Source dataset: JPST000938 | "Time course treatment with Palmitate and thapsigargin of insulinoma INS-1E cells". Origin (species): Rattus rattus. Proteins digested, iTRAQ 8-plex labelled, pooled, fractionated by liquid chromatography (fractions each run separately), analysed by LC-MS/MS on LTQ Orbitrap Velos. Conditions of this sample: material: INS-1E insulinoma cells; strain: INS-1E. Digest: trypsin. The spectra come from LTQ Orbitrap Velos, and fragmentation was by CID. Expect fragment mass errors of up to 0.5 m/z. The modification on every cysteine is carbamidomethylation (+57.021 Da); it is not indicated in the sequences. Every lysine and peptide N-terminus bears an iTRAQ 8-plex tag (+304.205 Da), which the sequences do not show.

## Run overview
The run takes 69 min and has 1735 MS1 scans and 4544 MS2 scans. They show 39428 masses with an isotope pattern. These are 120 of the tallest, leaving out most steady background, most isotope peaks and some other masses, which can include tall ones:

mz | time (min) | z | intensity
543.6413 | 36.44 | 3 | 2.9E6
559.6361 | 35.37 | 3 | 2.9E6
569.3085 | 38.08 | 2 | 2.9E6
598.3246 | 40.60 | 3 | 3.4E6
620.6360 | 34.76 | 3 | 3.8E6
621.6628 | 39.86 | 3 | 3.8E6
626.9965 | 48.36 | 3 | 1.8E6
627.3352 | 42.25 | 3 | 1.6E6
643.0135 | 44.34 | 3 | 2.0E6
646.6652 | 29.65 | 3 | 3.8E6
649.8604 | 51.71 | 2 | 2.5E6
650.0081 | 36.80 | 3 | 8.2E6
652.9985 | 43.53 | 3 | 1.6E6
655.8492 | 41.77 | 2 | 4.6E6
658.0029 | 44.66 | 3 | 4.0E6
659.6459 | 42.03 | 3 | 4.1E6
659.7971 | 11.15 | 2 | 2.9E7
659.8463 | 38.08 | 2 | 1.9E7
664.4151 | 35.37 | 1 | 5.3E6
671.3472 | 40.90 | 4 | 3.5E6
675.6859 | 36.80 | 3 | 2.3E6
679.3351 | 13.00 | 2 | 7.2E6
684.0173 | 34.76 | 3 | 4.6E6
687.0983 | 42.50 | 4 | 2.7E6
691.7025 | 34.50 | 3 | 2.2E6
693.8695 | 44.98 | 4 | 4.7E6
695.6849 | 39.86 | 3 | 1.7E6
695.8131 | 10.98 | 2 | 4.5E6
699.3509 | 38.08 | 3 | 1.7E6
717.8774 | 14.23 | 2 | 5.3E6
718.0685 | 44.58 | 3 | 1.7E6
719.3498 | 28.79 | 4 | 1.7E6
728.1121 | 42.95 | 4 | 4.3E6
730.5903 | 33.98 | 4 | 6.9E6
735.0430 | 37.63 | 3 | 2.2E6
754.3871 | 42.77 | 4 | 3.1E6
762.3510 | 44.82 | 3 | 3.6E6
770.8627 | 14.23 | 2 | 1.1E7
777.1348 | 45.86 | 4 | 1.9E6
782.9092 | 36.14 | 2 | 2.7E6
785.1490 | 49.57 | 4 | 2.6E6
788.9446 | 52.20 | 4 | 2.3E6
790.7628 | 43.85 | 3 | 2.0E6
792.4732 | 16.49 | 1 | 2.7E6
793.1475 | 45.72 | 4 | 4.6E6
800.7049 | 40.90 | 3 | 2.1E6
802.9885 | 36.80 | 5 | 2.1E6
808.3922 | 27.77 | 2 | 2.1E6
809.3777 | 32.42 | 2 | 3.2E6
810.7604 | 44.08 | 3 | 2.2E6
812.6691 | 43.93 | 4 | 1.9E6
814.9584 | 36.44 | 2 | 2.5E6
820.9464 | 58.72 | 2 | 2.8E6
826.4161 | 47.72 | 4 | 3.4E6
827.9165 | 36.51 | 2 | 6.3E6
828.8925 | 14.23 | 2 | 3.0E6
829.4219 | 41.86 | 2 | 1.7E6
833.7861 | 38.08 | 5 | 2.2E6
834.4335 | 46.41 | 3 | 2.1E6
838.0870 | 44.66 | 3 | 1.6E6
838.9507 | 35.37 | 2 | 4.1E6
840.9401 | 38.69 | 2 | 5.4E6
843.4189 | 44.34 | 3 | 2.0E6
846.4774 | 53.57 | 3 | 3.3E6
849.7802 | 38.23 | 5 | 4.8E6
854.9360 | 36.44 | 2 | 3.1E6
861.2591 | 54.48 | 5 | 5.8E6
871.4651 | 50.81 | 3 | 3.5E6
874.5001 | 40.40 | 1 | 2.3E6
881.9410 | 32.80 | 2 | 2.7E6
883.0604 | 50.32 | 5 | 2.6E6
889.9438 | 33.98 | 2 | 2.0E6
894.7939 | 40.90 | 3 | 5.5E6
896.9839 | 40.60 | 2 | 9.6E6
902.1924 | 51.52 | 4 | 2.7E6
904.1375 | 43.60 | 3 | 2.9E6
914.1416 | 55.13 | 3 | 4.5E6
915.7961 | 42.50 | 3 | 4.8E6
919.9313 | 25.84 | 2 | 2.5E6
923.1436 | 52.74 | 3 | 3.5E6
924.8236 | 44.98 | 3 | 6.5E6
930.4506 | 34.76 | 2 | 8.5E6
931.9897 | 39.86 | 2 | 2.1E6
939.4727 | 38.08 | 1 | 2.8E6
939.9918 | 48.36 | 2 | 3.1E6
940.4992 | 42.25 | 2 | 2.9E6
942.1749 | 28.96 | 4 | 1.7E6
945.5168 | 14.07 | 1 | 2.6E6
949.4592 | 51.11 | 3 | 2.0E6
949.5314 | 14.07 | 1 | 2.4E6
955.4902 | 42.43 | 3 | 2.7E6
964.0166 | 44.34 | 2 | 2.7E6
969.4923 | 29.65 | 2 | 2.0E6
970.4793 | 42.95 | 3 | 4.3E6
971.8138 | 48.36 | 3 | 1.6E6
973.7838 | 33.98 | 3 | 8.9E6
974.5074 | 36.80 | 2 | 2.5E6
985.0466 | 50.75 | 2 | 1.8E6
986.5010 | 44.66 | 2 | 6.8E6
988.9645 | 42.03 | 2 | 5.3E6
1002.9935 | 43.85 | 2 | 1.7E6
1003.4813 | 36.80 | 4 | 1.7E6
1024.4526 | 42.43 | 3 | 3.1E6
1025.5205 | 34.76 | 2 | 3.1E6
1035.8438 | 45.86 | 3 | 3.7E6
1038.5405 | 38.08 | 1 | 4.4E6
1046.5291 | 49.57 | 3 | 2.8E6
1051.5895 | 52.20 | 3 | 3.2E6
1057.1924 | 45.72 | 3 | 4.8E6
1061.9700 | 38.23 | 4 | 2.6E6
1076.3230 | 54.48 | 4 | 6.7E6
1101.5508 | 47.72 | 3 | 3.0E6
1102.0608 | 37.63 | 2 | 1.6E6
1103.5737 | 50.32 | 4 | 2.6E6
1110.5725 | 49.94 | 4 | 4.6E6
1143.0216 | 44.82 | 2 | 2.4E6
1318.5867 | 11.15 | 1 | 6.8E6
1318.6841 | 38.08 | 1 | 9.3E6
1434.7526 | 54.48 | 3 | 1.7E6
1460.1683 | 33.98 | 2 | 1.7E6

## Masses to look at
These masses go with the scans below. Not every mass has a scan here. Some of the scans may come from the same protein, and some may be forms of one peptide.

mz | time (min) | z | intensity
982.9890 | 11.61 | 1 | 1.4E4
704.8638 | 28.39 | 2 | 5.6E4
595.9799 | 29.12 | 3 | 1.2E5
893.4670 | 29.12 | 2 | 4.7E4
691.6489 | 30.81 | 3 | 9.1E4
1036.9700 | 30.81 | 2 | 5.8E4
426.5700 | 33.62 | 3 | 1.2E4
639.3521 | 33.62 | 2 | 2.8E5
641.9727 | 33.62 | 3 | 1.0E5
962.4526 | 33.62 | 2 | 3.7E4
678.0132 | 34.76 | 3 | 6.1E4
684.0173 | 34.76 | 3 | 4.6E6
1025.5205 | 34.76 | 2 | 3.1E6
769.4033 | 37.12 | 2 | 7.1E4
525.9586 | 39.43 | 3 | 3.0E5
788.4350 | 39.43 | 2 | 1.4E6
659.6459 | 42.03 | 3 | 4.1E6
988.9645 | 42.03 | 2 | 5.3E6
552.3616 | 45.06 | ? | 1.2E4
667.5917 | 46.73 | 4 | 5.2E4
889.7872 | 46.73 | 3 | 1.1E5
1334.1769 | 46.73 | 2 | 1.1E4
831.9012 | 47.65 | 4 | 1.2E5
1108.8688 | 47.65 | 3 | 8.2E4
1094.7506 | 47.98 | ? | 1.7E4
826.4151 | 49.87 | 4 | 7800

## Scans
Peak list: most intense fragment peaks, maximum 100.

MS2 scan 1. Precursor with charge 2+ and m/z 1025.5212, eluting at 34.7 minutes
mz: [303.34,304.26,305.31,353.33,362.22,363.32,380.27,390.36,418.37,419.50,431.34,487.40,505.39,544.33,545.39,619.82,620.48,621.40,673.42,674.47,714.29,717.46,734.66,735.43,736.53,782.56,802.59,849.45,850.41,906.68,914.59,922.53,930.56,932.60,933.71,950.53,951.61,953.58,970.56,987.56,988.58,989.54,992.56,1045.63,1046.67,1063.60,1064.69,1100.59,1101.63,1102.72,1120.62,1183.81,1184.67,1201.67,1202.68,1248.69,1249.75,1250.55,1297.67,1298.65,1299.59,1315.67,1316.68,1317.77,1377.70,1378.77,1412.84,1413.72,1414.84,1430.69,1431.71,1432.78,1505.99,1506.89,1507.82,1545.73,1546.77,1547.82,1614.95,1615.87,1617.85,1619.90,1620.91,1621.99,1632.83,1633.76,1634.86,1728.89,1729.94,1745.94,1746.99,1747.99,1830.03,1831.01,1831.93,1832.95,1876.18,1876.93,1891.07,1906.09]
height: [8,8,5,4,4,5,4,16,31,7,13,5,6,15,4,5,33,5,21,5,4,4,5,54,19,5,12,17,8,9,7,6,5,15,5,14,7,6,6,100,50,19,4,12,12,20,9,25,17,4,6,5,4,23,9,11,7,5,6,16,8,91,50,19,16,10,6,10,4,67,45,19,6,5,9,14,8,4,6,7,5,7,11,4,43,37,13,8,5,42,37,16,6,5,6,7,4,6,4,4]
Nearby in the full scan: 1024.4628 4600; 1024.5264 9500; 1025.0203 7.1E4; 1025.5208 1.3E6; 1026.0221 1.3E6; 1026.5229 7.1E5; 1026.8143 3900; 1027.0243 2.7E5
Explained peaks: y2 at 303.34, a1 at 390.36, b1 at 418.37, b1 M+1 at 419.50, y3 at 431.34, b2-H2O at 487.40, b2 at 505.39, y4 at 544.33, y4 M+1 at 545.39, b3 at 620.48, b3 M+1 at 621.40, y5 at 673.42, y5 M+1 at 674.47, b4-H2O at 717.46, b4 at 735.43, b4 M+1 at 736.53, y6 at 802.59, b5 at 849.45, b5 M+1 at 850.41, a6 at 922.53, y7 at 930.56, b6-H2O at 932.60, b6-H2O M+1 at 933.71, b6 at 950.53, b6 M+1 at 951.61, y8-NH3 at 970.56, y8 at 987.56, y8 M+1 at 988.58, b7-H2O at 1045.63, b7 at 1063.60, b7 M+1 at 1064.69, y9 at 1100.59, y9 M+1 at 1101.63, b8 at 1120.62, y10 at 1201.67, y10 M+1 at 1202.68, b9 at 1248.69, b9 M+1 at 1249.75, y11-H2O at 1297.67, y11-NH3 at 1298.65, y11-NH3 M+1 at 1299.59, y11 at 1315.67, y11 M+1 at 1316.68, b10 at 1377.70, b10 M+1 at 1378.77, y12-H2O at 1412.84, y12-NH3 at 1413.72, y12-NH3 M+1 at 1414.84, y12 at 1430.69, y12 M+1 at 1431.71, y13 at 1545.73, y13 M+1 at 1546.77, b12 at 1619.90, y14 at 1632.83, y14 M+1 at 1633.76
Plausible peptides: {"LSDDNTIGQEEIQQR": 0.99}
Protein: Spectrin alpha chain, non-erythrocytic 1 (Sptan1, P16086, Rattus norvegicus)

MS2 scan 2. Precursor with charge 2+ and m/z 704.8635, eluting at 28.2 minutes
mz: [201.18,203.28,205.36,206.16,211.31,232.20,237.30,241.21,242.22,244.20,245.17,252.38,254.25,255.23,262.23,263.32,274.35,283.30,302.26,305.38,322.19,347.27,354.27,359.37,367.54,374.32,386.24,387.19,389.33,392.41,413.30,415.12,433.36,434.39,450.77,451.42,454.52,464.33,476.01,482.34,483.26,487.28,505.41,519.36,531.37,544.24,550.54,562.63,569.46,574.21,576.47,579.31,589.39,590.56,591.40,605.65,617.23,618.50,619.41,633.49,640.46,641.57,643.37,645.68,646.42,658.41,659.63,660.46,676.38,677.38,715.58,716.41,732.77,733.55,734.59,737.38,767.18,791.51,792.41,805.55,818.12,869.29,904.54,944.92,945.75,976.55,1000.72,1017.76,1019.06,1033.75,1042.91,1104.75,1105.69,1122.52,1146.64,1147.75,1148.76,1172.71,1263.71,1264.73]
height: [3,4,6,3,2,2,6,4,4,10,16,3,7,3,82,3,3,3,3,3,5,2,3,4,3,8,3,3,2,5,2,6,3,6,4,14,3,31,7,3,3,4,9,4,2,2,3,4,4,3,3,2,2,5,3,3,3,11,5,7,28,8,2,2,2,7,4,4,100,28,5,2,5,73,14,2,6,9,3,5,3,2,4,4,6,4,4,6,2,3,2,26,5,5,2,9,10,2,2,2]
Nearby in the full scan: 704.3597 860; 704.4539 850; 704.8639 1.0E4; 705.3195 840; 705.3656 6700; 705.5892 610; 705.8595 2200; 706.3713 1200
Explained peaks: y2-H2O at 244.20, y2-NH3 at 245.17, y2 at 262.23, b1 at 392.41, y4 at 464.33, b2 at 505.41, y5 at 579.31, a3 at 590.56, b3 at 618.50, b3 M+1 at 619.41, y6-H2O at 658.41, y6 at 676.38, y6 M+1 at 677.38, b4-H2O at 715.58, b4-H2O M+1 at 716.41, b4 at 733.55, b4 M+1 at 734.59, y7 at 791.51, y7 M+1 at 792.41, y8 at 904.54, b6 at 945.75, b8 at 1147.75
Plausible peptides: {"SLIDPDSDSR": 0.99}
Protein: NEDD4-like E3 ubiquitin-protein ligase WWP1 (Wwp1, F7FIK1, Rattus norvegicus)

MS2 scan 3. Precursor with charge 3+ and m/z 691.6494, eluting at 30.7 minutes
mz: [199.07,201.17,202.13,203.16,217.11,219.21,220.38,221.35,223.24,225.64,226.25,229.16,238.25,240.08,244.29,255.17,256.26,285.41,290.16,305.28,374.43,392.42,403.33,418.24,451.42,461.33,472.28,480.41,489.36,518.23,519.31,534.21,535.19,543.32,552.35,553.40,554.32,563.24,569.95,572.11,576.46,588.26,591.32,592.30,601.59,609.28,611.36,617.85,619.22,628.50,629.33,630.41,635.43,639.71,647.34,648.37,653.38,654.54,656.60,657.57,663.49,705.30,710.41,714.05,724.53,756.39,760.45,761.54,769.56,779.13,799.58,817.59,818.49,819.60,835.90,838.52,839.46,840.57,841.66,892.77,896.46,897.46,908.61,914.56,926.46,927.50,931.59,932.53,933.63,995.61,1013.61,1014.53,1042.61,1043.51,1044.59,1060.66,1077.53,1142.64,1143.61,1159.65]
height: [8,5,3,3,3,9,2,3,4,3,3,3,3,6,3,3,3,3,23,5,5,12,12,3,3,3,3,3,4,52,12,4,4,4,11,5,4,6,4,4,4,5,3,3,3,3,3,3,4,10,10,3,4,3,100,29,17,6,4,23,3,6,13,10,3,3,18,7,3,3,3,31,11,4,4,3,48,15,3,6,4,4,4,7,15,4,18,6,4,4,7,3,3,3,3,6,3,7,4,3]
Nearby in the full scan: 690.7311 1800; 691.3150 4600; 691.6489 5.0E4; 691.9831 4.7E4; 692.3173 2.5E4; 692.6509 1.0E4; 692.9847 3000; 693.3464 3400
Explained peaks: y2 at 290.16, b1 at 392.42, y3 at 403.33, y4 at 518.23, y4 M+1 at 519.31, b2 at 552.35, b2 M+1 at 553.40, y11++ at 617.85, y5 at 647.34, y5 M+1 at 648.37, b3 at 653.38, b3 M+1 at 654.54, b10++ at 657.57, b4 at 710.41, b11++ at 714.05, y6 at 760.45, y7 at 817.59, y7 M+1 at 818.49, b5 at 839.46, b5 M+1 at 840.57, b6 at 926.46, b6 M+1 at 927.50, y8 at 931.59, y8 M+1 at 932.53, b7 at 1013.61, b7 M+1 at 1014.53, b8 at 1142.64, b8 M+1 at 1143.61
Plausible peptides: {"SCTGESSENGLEDIDR": 0.99}
Protein: Ribosome quality control complex subunit TCF25 (Tcf25, A0A8I6ASZ5, Rattus norvegicus)

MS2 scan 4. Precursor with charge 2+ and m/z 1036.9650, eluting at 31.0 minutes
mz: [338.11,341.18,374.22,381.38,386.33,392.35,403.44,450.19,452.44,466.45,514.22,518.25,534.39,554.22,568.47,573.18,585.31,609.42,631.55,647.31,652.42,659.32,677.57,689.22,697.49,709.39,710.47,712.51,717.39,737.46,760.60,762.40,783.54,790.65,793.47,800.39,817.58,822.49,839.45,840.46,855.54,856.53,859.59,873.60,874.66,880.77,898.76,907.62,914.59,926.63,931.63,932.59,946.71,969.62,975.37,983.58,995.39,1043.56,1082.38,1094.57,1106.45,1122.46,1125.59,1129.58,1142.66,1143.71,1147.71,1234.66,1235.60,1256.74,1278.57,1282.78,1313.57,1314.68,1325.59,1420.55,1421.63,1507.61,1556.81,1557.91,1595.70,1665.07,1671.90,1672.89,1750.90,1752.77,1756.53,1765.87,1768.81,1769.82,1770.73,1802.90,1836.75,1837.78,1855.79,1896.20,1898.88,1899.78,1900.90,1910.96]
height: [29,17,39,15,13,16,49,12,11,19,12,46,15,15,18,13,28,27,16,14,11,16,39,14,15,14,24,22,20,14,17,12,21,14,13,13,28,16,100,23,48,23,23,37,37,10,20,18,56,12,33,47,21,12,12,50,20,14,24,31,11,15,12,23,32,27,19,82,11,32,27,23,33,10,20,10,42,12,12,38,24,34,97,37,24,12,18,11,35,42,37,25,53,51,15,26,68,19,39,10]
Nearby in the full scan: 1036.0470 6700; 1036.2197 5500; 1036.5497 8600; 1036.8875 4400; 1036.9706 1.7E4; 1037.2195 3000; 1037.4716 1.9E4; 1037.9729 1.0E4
The same neutral mass as scan 3, at another charge and at about the same time. Shared peaks include that scan's b4, b5, b8, y3, y4, y5, y7 and y8.
Explained peaks: b1 at 392.35, y3 at 403.44, y8++ at 466.45, y4 at 518.25, b2-H2O at 534.39, y5 at 647.31, b4 at 710.47, y7-NH3 at 800.39, y7 at 817.58, b5 at 839.45, b5 M+1 at 840.46, y8 at 931.63, y9-NH3 at 1043.56, y10-H2O at 1129.58, b8 at 1142.66, b8 M+1 at 1143.71, y10 at 1147.71, y11 at 1234.66, y11 M+1 at 1235.60, b10 at 1313.57, b10 M+1 at 1314.68, y13 at 1420.55, b14-H2O at 1765.87, b15 at 1898.88, b15 M+1 at 1899.78
Plausible peptides: {"SCTGESSENGLEDIDR": 0.90}
Protein: Ribosome quality control complex subunit TCF25 (Tcf25, A0A8I6ASZ5, Rattus norvegicus)

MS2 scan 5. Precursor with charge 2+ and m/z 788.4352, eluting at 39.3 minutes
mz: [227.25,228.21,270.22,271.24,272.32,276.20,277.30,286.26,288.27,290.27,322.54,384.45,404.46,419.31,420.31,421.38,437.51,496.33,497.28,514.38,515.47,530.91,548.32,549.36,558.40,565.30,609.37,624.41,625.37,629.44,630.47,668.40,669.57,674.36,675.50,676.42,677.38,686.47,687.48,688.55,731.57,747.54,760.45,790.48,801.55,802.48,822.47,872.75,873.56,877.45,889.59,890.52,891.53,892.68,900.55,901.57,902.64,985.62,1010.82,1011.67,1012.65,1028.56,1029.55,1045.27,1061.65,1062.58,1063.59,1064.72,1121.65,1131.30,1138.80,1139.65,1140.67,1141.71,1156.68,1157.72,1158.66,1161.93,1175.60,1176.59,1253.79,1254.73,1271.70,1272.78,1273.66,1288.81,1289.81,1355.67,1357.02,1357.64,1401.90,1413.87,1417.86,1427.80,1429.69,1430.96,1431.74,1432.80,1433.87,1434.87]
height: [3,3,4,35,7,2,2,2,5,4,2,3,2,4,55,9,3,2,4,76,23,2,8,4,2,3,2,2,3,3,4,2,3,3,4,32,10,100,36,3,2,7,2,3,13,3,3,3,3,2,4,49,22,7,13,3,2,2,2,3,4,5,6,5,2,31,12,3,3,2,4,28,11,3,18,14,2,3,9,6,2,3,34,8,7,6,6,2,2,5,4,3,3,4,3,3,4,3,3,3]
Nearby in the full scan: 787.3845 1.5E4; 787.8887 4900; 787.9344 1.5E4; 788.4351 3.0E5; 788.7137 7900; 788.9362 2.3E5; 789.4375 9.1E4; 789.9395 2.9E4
Explained peaks: y2-H2O at 270.22, y2-NH3 at 271.24, y2 at 288.27, b1 at 420.31, b1 M+1 at 421.38, y4 at 514.38, y4 M+1 at 515.47, b2 at 548.32, y5 at 629.44, y6-H2O at 668.40, b3 at 676.42, b3 M+1 at 677.38, y6 at 686.47, y6 M+1 at 687.48, a4 at 747.54, y7 at 801.55, y7 M+1 at 802.48, b5 at 890.52, b5 M+1 at 891.53, y8 at 900.55, y8 M+1 at 901.57, y9-NH3 at 1011.67, y9 at 1028.56, b7 at 1062.58, b7 M+1 at 1063.59, y10-NH3 at 1139.65, y10-NH3 M+1 at 1140.67, y10 at 1156.68, y10 M+1 at 1157.72, b8 at 1175.60, b8 M+1 at 1176.59, b9-NH3 at 1271.70, b9-NH3 M+1 at 1272.78, b9 at 1288.81, b9 M+1 at 1289.81, b10 at 1401.90
Plausible peptides: {"DQQVDGDLLLR": 0.99}
Protein: NAD(+) hydrolase SARM1 (Sarm1, D3ZUM2, Rattus norvegicus)

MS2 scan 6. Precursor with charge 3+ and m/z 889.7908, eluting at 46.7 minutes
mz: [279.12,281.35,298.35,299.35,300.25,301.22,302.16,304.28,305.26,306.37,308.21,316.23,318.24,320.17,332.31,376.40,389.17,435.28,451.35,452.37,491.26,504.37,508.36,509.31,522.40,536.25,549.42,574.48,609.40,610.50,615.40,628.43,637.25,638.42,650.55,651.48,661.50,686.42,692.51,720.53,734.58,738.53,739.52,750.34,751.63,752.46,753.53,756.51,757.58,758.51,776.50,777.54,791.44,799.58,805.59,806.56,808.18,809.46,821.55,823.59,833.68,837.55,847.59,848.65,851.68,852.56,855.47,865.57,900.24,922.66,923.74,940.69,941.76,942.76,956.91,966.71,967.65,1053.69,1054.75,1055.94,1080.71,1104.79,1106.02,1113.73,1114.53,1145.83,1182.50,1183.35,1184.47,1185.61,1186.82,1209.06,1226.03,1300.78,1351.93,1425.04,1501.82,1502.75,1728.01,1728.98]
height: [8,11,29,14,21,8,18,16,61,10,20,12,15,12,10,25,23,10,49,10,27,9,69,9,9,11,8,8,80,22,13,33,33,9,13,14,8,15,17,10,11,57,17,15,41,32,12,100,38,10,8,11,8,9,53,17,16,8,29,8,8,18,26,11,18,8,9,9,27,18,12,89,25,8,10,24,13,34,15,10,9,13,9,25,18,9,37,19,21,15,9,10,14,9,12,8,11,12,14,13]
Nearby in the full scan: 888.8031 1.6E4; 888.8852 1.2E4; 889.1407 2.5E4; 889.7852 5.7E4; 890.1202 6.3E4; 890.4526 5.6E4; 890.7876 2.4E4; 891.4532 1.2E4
Explained peaks: y3++ at 305.26, b1 at 376.40, y5++ at 435.28, y1 at 451.35, y1 M+1 at 452.37, b2 at 491.26, y2 at 508.36, y2 M+1 at 509.31, y3 at 609.40, y3 M+1 at 610.50, b9++ at 650.55, b3 at 651.48, y4-H2O at 738.53, y4-H2O M+1 at 739.52, b11++ at 751.63, y4 at 756.51, y4 M+1 at 757.58, b12++ at 808.18, b5-H2O at 847.59, b5-H2O M+1 at 848.65, y13++ at 851.68, b5 at 865.57, b14++ at 900.24, y6-H2O at 922.66, y6-H2O M+1 at 923.74, y6 at 940.69, y6 M+1 at 941.76, b15++ at 956.91, b6 at 966.71, b6 M+1 at 967.65, y7 at 1053.69, y7 M+1 at 1054.75, b7 at 1113.73, b8 at 1184.47, b8 M+1 at 1185.61, b11 at 1501.82, b11 M+1 at 1502.75, b13 at 1728.01, b13 M+1 at 1728.98
Plausible peptides: {"ADCTITM[Oxidation]ADSDLLALM[Oxidation]TGK": 0.99}
Protein: Sterol carrier protein 2 (Scp2, A6JYU0, Rattus norvegicus)

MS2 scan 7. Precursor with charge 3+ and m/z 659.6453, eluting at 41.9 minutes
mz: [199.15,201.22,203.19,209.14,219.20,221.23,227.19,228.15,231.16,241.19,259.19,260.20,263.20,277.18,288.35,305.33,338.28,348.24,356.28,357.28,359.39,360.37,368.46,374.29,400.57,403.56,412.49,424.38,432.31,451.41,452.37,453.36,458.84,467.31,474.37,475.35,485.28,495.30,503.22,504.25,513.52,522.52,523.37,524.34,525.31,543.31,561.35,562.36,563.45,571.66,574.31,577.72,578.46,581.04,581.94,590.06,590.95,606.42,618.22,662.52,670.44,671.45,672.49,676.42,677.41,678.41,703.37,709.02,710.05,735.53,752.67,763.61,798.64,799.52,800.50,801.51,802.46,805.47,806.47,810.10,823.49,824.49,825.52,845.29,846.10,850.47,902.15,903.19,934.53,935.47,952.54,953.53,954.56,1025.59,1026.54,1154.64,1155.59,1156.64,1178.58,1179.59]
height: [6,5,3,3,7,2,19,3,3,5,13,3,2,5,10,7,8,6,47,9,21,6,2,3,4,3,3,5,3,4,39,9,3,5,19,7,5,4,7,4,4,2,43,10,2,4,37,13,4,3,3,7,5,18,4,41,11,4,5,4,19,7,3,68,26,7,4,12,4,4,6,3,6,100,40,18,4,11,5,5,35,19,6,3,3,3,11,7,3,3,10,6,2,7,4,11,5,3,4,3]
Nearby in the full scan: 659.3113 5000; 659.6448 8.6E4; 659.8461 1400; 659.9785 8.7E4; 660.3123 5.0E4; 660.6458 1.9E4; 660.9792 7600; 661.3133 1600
Explained peaks: y2 at 288.35, y3 at 359.39, y3 M+1 at 360.37, a1 at 424.38, b1 at 452.37, b1 M+1 at 453.36, y4 at 474.37, y4 M+1 at 475.35, b2 at 523.37, b2 M+1 at 524.34, y5 at 561.35, y5 M+1 at 562.36, y10-H2O++ at 581.04, y10++ at 590.06, b3 at 670.44, b3 M+1 at 671.45, y6 at 676.42, y6 M+1 at 677.41, b9++ at 709.02, b4 at 799.52, b4 M+1 at 800.50, y7-H2O at 805.47, y7 at 823.49, y7 M+1 at 824.49, b13++ at 902.15, y8 at 952.54, y8 M+1 at 953.53, b6 at 1025.59, b6 M+1 at 1026.54, b7 at 1154.64, b7 M+1 at 1155.59, y10 at 1178.58, y10 M+1 at 1179.59
Plausible peptides: {"FAM[Oxidation]EPEEFDSDALR": 0.99}
Protein: Protein disulfide-isomerase A4 (Pdia4, A6K0C9, Rattus norvegicus)

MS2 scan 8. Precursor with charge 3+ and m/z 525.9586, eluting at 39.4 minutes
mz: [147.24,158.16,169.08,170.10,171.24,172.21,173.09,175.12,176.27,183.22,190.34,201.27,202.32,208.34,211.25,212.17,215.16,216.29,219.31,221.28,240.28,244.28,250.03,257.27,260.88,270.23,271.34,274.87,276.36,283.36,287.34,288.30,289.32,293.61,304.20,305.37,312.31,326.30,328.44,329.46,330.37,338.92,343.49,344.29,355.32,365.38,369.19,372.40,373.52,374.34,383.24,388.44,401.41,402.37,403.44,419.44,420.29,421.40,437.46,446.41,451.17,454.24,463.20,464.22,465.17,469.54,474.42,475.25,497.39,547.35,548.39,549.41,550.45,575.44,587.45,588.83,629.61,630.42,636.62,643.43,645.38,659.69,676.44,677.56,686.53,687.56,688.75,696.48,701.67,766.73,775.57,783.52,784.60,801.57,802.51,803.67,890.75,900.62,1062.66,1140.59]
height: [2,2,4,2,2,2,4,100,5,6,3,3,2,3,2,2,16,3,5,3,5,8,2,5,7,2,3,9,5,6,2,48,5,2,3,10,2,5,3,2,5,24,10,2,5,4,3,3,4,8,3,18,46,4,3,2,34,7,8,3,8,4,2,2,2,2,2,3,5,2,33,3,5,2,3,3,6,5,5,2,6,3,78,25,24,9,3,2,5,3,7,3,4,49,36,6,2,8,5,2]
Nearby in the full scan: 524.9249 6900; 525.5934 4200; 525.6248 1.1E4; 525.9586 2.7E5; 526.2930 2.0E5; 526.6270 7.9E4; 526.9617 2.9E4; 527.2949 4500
Same neutral mass as scan 5, in a different charge state and at about the same time. Recurring here: that scan's b1, b2, b3, b7, y2, y6, y7 and y8.
Explained peaks: y1-NH3 at 158.16, y1 at 175.12, b2++ at 274.87, y2 at 288.30, b3++ at 338.92, b4++ at 388.44, y3 at 401.41, y3 M+1 at 402.37, b1 at 420.29, b1 M+1 at 421.40, y4-NH3 at 497.39, b2 at 548.39, b2 M+1 at 549.41, b3 at 676.44, b3 M+1 at 677.56, y6 at 686.53, y6 M+1 at 687.56, b4 at 775.57, y7 at 801.57, y8 at 900.62, b7 at 1062.66
Plausible peptides: {"DQQVDGDLLLR": 0.99}
Protein: NAD(+) hydrolase SARM1 (Sarm1, D3ZUM2, Rattus norvegicus)

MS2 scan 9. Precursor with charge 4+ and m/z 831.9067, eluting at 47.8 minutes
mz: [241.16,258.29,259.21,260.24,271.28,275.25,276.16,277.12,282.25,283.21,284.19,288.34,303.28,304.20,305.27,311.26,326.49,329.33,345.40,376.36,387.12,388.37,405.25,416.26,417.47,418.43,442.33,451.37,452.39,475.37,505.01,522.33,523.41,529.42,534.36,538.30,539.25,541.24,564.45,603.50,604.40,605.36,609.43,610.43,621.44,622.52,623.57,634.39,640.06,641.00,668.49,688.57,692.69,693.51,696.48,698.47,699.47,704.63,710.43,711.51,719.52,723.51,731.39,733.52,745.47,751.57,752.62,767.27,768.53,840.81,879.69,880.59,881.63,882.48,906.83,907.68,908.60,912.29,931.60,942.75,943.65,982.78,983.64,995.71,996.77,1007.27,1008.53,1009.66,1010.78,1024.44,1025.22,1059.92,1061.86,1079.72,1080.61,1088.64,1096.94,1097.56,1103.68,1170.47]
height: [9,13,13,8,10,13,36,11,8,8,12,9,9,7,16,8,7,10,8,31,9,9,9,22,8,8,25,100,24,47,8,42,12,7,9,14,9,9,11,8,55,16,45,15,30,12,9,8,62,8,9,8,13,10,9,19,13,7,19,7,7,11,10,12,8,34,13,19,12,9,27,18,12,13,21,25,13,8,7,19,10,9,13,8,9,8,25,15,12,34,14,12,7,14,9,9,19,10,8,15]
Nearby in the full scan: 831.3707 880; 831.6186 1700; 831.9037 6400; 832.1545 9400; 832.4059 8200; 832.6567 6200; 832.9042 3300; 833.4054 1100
Explained peaks: b1 at 376.36, y1 at 451.37, y1 M+1 at 452.39, b2 at 475.37, y2 at 522.33, y2 M+1 at 523.41, b3 at 604.40, b3 M+1 at 605.36, y3 at 609.43, y3 M+1 at 610.43, b9++ at 640.06, y4 at 710.43, y4 M+1 at 711.51, a4 at 723.51, b4 at 751.57, b4 M+1 at 752.62, y14++ at 942.75, b15++ at 983.64, b6 at 1008.53, b6 M+1 at 1009.66, y15++ at 1024.44
Plausible peptides: {"AVEFQEAQAYADDNSLLFM[Oxidation]ETSAK with a sodium ion in place of a proton (+21.982 Da); the site is not settled": 0.90}
Protein: small monomeric GTPase (Rab5c, F7ERX6, Rattus norvegicus)

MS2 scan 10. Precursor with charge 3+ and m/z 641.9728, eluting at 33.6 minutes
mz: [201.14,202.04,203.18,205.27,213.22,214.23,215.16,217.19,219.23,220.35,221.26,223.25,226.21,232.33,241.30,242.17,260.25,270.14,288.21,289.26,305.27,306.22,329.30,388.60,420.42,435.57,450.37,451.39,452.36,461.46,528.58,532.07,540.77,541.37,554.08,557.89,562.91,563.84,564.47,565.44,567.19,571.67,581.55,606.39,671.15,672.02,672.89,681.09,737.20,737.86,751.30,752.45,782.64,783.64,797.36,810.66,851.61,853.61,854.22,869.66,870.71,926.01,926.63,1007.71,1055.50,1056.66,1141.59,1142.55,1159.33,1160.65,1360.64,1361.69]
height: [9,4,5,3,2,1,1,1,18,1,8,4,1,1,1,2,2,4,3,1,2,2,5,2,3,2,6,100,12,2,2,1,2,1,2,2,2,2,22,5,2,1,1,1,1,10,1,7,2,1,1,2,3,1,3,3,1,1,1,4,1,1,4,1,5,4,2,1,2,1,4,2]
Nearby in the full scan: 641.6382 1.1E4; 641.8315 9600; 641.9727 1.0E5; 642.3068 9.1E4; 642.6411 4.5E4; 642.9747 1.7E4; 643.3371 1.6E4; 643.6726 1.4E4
Explained peaks: b1 at 420.42, y1 at 451.39, y1 M+1 at 452.36, b6++ at 528.58, y2 at 564.47, y2 M+1 at 565.44, b8-H2O++ at 672.02, b8++ at 681.09, y3 at 782.64, y3 M+1 at 783.64, b4 at 797.36, y4 at 869.66, y4 M+1 at 870.71, b5 at 926.63, b6 at 1055.50, b6 M+1 at 1056.66, b8 at 1360.64, b8 M+1 at 1361.69
Plausible peptides: {"DM[Oxidation]DDEESW[Dioxidation]IK": 0.90}
Protein: Spectrin alpha chain, non-erythrocytic 1 (Sptan1, P16086, Rattus norvegicus)

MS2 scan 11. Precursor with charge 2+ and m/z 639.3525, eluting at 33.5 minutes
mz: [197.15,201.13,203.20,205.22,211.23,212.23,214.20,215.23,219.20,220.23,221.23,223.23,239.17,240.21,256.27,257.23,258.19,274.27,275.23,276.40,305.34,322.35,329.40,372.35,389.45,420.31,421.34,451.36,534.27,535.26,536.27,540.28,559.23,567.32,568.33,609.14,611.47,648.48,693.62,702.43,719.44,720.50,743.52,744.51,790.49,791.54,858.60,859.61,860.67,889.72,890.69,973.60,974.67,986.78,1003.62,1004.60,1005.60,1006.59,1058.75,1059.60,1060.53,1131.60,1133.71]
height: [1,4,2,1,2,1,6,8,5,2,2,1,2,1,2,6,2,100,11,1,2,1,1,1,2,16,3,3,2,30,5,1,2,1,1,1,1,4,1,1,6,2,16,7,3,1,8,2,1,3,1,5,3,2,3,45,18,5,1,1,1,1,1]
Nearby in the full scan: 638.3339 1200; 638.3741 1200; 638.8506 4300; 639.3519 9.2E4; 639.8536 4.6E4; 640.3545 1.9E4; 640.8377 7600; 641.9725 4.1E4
Explained peaks: y2-NH3 at 257.23, y2 at 274.27, b1 at 420.31, b1 M+1 at 421.34, b2 at 535.26, b2 M+1 at 536.27, b3 at 648.48, b4 at 719.44, b4 M+1 at 720.50, y7 at 743.52, y7 M+1 at 744.51, b5 at 790.49, b5 M+1 at 791.54, y8 at 858.60, y8 M+1 at 859.61, b6 at 889.72, b6 M+1 at 890.69, b7 at 1004.60, b7 M+1 at 1005.60
Plausible peptides: {"N[Deamidated]DLAAVDVR": 0.99}
Protein: Nucleolin (Ncl, P13383, Rattus norvegicus)

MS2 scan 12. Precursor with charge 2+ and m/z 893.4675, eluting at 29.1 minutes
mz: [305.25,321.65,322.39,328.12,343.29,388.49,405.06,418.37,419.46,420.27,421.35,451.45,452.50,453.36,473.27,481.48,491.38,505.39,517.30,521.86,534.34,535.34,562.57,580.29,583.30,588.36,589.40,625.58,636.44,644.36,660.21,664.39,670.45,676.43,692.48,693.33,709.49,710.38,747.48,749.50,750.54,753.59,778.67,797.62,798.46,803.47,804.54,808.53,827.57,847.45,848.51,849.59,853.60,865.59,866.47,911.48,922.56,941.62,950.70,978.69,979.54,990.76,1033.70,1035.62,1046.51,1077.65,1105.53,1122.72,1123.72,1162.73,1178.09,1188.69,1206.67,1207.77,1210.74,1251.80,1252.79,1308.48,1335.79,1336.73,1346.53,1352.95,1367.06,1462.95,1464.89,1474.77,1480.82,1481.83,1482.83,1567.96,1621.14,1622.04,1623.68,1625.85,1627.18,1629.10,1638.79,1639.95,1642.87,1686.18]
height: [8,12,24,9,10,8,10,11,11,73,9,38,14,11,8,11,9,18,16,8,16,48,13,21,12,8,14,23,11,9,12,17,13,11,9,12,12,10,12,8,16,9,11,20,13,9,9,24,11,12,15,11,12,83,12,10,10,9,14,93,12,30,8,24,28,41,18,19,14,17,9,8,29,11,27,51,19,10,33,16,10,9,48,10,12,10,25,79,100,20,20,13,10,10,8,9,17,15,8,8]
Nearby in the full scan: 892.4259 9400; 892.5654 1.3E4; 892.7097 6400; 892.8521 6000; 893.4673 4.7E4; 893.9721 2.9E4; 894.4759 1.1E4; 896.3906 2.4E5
Explained peaks: b1 at 420.27, b1 M+1 at 421.35, y1 at 451.45, y1 M+1 at 452.50, b2-H2O at 517.30, b2 at 535.34, y2 at 580.29, a3 at 636.44, b3 at 664.39, y3-NH3 at 692.48, y3 at 709.49, y4 at 808.53, b5-H2O at 847.45, b5-NH3 at 848.51, b5 at 865.59, b5 M+1 at 866.47, b6 at 978.69, b6 M+1 at 979.54, y6 at 1035.62, b7 at 1077.65, y7 at 1122.72, y7 M+1 at 1123.72, b8-H2O at 1188.69, b8 at 1206.67, b8 M+1 at 1207.77, y8 at 1251.80, y8 M+1 at 1252.79, b9 at 1335.79, b9 M+1 at 1336.73, y9 at 1367.06
Plausible peptides: {"DDESNLVEEK": 0.99}
Protein: Kinesin light chain 1 (Klc1, P37285, Rattus norvegicus)

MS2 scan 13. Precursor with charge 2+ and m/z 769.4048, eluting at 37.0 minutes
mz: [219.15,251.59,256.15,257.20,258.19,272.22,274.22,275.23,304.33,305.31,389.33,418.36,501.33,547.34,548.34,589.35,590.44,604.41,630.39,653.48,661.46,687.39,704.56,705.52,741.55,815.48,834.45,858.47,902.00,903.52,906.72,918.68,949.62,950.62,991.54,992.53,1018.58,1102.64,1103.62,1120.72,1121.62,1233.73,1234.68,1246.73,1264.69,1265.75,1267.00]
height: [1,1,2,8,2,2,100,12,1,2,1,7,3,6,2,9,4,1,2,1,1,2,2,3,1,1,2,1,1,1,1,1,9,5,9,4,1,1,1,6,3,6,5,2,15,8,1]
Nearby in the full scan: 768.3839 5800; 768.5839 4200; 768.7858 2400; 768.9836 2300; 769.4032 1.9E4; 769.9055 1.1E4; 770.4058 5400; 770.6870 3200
Explained peaks: y2-NH3 at 257.20, y2 at 274.22, b1 at 418.36, b2 at 547.34, b2 M+1 at 548.34, y5 at 589.35, y5 M+1 at 590.44, y6 at 704.56, b4 at 705.52, b6 at 949.62, b6 M+1 at 950.62, y9 at 991.54, y9 M+1 at 992.53, y10 at 1120.72, b9-H2O at 1246.73, b9 at 1264.69, b9 M+1 at 1265.75
Plausible peptides: {"LEGTEDLSDVR": 0.99}
Protein: Condensin complex subunit 2 (Ncaph, A0A8I5ZVL6, Rattus norvegicus)

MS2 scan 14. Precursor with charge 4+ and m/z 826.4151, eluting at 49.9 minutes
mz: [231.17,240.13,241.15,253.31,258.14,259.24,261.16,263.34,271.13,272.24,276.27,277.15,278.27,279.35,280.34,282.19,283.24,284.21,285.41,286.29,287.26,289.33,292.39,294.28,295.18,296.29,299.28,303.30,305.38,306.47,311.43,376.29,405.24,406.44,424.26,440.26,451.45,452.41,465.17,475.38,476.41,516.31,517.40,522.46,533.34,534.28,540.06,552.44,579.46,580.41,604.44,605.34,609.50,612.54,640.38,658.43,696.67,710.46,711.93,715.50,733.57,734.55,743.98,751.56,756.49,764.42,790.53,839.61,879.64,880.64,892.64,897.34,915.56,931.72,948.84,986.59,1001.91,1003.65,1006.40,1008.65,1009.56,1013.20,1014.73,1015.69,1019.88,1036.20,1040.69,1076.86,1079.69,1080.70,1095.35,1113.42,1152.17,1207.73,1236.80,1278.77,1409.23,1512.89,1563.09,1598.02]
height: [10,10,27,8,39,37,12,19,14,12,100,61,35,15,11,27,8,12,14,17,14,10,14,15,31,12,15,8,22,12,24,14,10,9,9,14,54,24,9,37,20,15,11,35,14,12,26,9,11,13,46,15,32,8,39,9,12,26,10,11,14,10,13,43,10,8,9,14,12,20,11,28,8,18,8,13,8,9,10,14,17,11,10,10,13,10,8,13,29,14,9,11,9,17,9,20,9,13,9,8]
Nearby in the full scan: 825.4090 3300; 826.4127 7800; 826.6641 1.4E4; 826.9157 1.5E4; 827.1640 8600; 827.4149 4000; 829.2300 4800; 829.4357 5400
Against scan 9, this peptide measures about 21.97 Da lighter. The peaks in common include scan 9's b2, b3, b4, b6, y1, y2, y3 and y4. Moved by the same mass, divided by the ion's charge: scan 9's y14++ to 931.72, y15++ to 1013.20.
Explained peaks: y3++ at 305.38, b1 at 376.29, y1 at 451.45, b2 at 475.38, y2 at 522.46, b3 at 604.44, b3 M+1 at 605.34, y3 at 609.50, y4 at 710.46, b4 at 751.56, y5 at 839.61, b5 at 879.64, y14++ at 931.72, y6 at 986.59, b6 at 1008.65, y15++ at 1013.20, b7 at 1079.69, b7 M+1 at 1080.70, b8 at 1207.73, b9 at 1278.77, b11 at 1512.89
Plausible peptides: {"AVEFQEAQAYADDNSLLFM[Oxidation]ETSAK": 0.99}
Protein: small monomeric GTPase (Rab5c, F7ERX6, Rattus norvegicus)

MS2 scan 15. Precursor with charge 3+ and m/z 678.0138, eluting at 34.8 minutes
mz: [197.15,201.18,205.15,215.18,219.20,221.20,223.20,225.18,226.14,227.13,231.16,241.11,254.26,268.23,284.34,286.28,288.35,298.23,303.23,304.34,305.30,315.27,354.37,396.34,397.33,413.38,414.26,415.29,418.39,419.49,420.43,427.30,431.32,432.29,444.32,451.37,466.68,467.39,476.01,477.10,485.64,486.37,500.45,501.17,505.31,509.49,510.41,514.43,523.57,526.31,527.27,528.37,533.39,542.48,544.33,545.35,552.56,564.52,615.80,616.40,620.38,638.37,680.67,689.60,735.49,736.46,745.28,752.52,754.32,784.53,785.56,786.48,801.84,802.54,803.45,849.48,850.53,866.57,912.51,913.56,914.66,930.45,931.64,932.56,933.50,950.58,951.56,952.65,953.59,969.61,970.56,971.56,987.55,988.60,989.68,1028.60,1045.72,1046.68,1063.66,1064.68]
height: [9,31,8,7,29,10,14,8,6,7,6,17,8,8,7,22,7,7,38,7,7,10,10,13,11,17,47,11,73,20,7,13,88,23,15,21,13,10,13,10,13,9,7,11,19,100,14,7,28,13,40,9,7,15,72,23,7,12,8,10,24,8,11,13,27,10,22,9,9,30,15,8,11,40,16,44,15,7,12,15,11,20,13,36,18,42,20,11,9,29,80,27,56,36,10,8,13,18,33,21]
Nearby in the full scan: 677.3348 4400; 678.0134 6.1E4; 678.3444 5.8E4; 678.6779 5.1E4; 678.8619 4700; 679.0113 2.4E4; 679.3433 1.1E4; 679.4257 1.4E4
Compared with scan 1, the neutral mass is about 18.01 Da lighter. Recurring here: that scan's b4, b5, y2, y3, y4, y6, y7 and y8. Shifted by that mass: scan 1's b6 to 932.56.
Explained peaks: y2 at 303.23, y3-NH3 at 414.26, y3-NH3 M+1 at 415.29, b1 at 418.39, b1 M+1 at 419.49, y3 at 431.32, y3 M+1 at 432.29, b2 at 505.31, b7-H2O++ at 514.43, b7++ at 523.57, y4 at 544.33, y4 M+1 at 545.35, b9++ at 615.80, b3 at 620.38, b10++ at 680.67, b4 at 735.49, b4 M+1 at 736.46, y6 at 802.54, y6 M+1 at 803.45, b5 at 849.48, b5 M+1 at 850.53, y7 at 930.45, y7 M+1 at 931.64, b6 at 932.56, b6 M+1 at 933.50, y8 at 987.55, y8 M+1 at 988.60, b7-NH3 at 1028.60
Plausible peptides: {"LSDDNT[Dehydrated]IGQEEIQQR": 0.85}
Protein: Spectrin alpha chain, non-erythrocytic 1 (Sptan1, P16086, Rattus norvegicus)

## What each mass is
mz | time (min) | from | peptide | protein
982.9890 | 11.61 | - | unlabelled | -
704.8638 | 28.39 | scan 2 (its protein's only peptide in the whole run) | SLIDPDSDSR | Wwp1 (rests on one peptide)
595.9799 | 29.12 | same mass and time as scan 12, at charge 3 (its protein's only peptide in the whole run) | DDESNLVEEK | Klc1 (rests on one peptide)
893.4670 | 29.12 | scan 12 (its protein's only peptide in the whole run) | DDESNLVEEK | Klc1 (rests on one peptide)
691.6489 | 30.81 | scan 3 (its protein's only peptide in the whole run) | SCTGESSENGLEDIDR | Tcf25 (rests on one peptide)
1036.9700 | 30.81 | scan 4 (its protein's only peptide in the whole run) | SCTGESSENGLEDIDR | Tcf25 (rests on one peptide)
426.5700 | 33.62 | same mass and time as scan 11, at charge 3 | N[Deamidated]DLAAVDVR | Ncl
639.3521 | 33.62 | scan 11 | N[Deamidated]DLAAVDVR | Ncl
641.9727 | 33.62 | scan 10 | DM[Oxidation]DDEESW[Dioxidation]IK | Sptan1
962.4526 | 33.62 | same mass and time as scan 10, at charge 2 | DM[Oxidation]DDEESW[Dioxidation]IK | Sptan1
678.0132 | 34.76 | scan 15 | LSDDNT[Dehydrated]IGQEEIQQR | Sptan1
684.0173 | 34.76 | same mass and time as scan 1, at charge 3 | LSDDNTIGQEEIQQR | Sptan1
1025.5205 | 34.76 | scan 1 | LSDDNTIGQEEIQQR | Sptan1
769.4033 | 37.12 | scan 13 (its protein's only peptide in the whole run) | LEGTEDLSDVR | Ncaph (rests on one peptide)
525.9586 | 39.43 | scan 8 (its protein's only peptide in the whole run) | DQQVDGDLLLR | Sarm1 (rests on one peptide)
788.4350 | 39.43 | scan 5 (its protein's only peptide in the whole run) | DQQVDGDLLLR | Sarm1 (rests on one peptide)
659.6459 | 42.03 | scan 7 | FAM[Oxidation]EPEEFDSDALR | Pdia4
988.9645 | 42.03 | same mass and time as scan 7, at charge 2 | FAM[Oxidation]EPEEFDSDALR | Pdia4
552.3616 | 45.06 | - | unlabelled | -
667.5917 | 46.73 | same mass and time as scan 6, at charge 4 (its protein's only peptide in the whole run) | ADCTITM[Oxidation]ADSDLLALM[Oxidation]TGK | Scp2 (rests on one peptide)
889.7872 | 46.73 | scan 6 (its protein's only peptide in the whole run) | ADCTITM[Oxidation]ADSDLLALM[Oxidation]TGK | Scp2 (rests on one peptide)
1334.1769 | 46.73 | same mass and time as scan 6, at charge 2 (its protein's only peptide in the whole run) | ADCTITM[Oxidation]ADSDLLALM[Oxidation]TGK | Scp2 (rests on one peptide)
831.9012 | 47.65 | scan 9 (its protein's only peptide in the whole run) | AVEFQEAQAYADDNSLLFM[Oxidation]ETSAK with a sodium ion in place of a proton (+21.982 Da) (unlocalised) | Rab5c (rests on one peptide)
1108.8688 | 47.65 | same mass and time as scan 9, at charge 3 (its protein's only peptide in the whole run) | AVEFQEAQAYADDNSLLFM[Oxidation]ETSAK + a sodium ion in place of a proton (+21.982 Da) (site open) | Rab5c (rests on one peptide)
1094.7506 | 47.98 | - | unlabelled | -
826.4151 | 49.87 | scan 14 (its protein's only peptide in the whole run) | AVEFQEAQAYADDNSLLFM[Oxidation]ETSAK | Rab5c (rests on one peptide)

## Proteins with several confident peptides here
- Scans 1, 10 and 15: 2 peptides of Spectrin alpha chain, non-erythrocytic 1 (Sptan1, P16086, Rattus norvegicus). These scans cover residues 1772-1781 and 1830-1844 of its 2472 residues.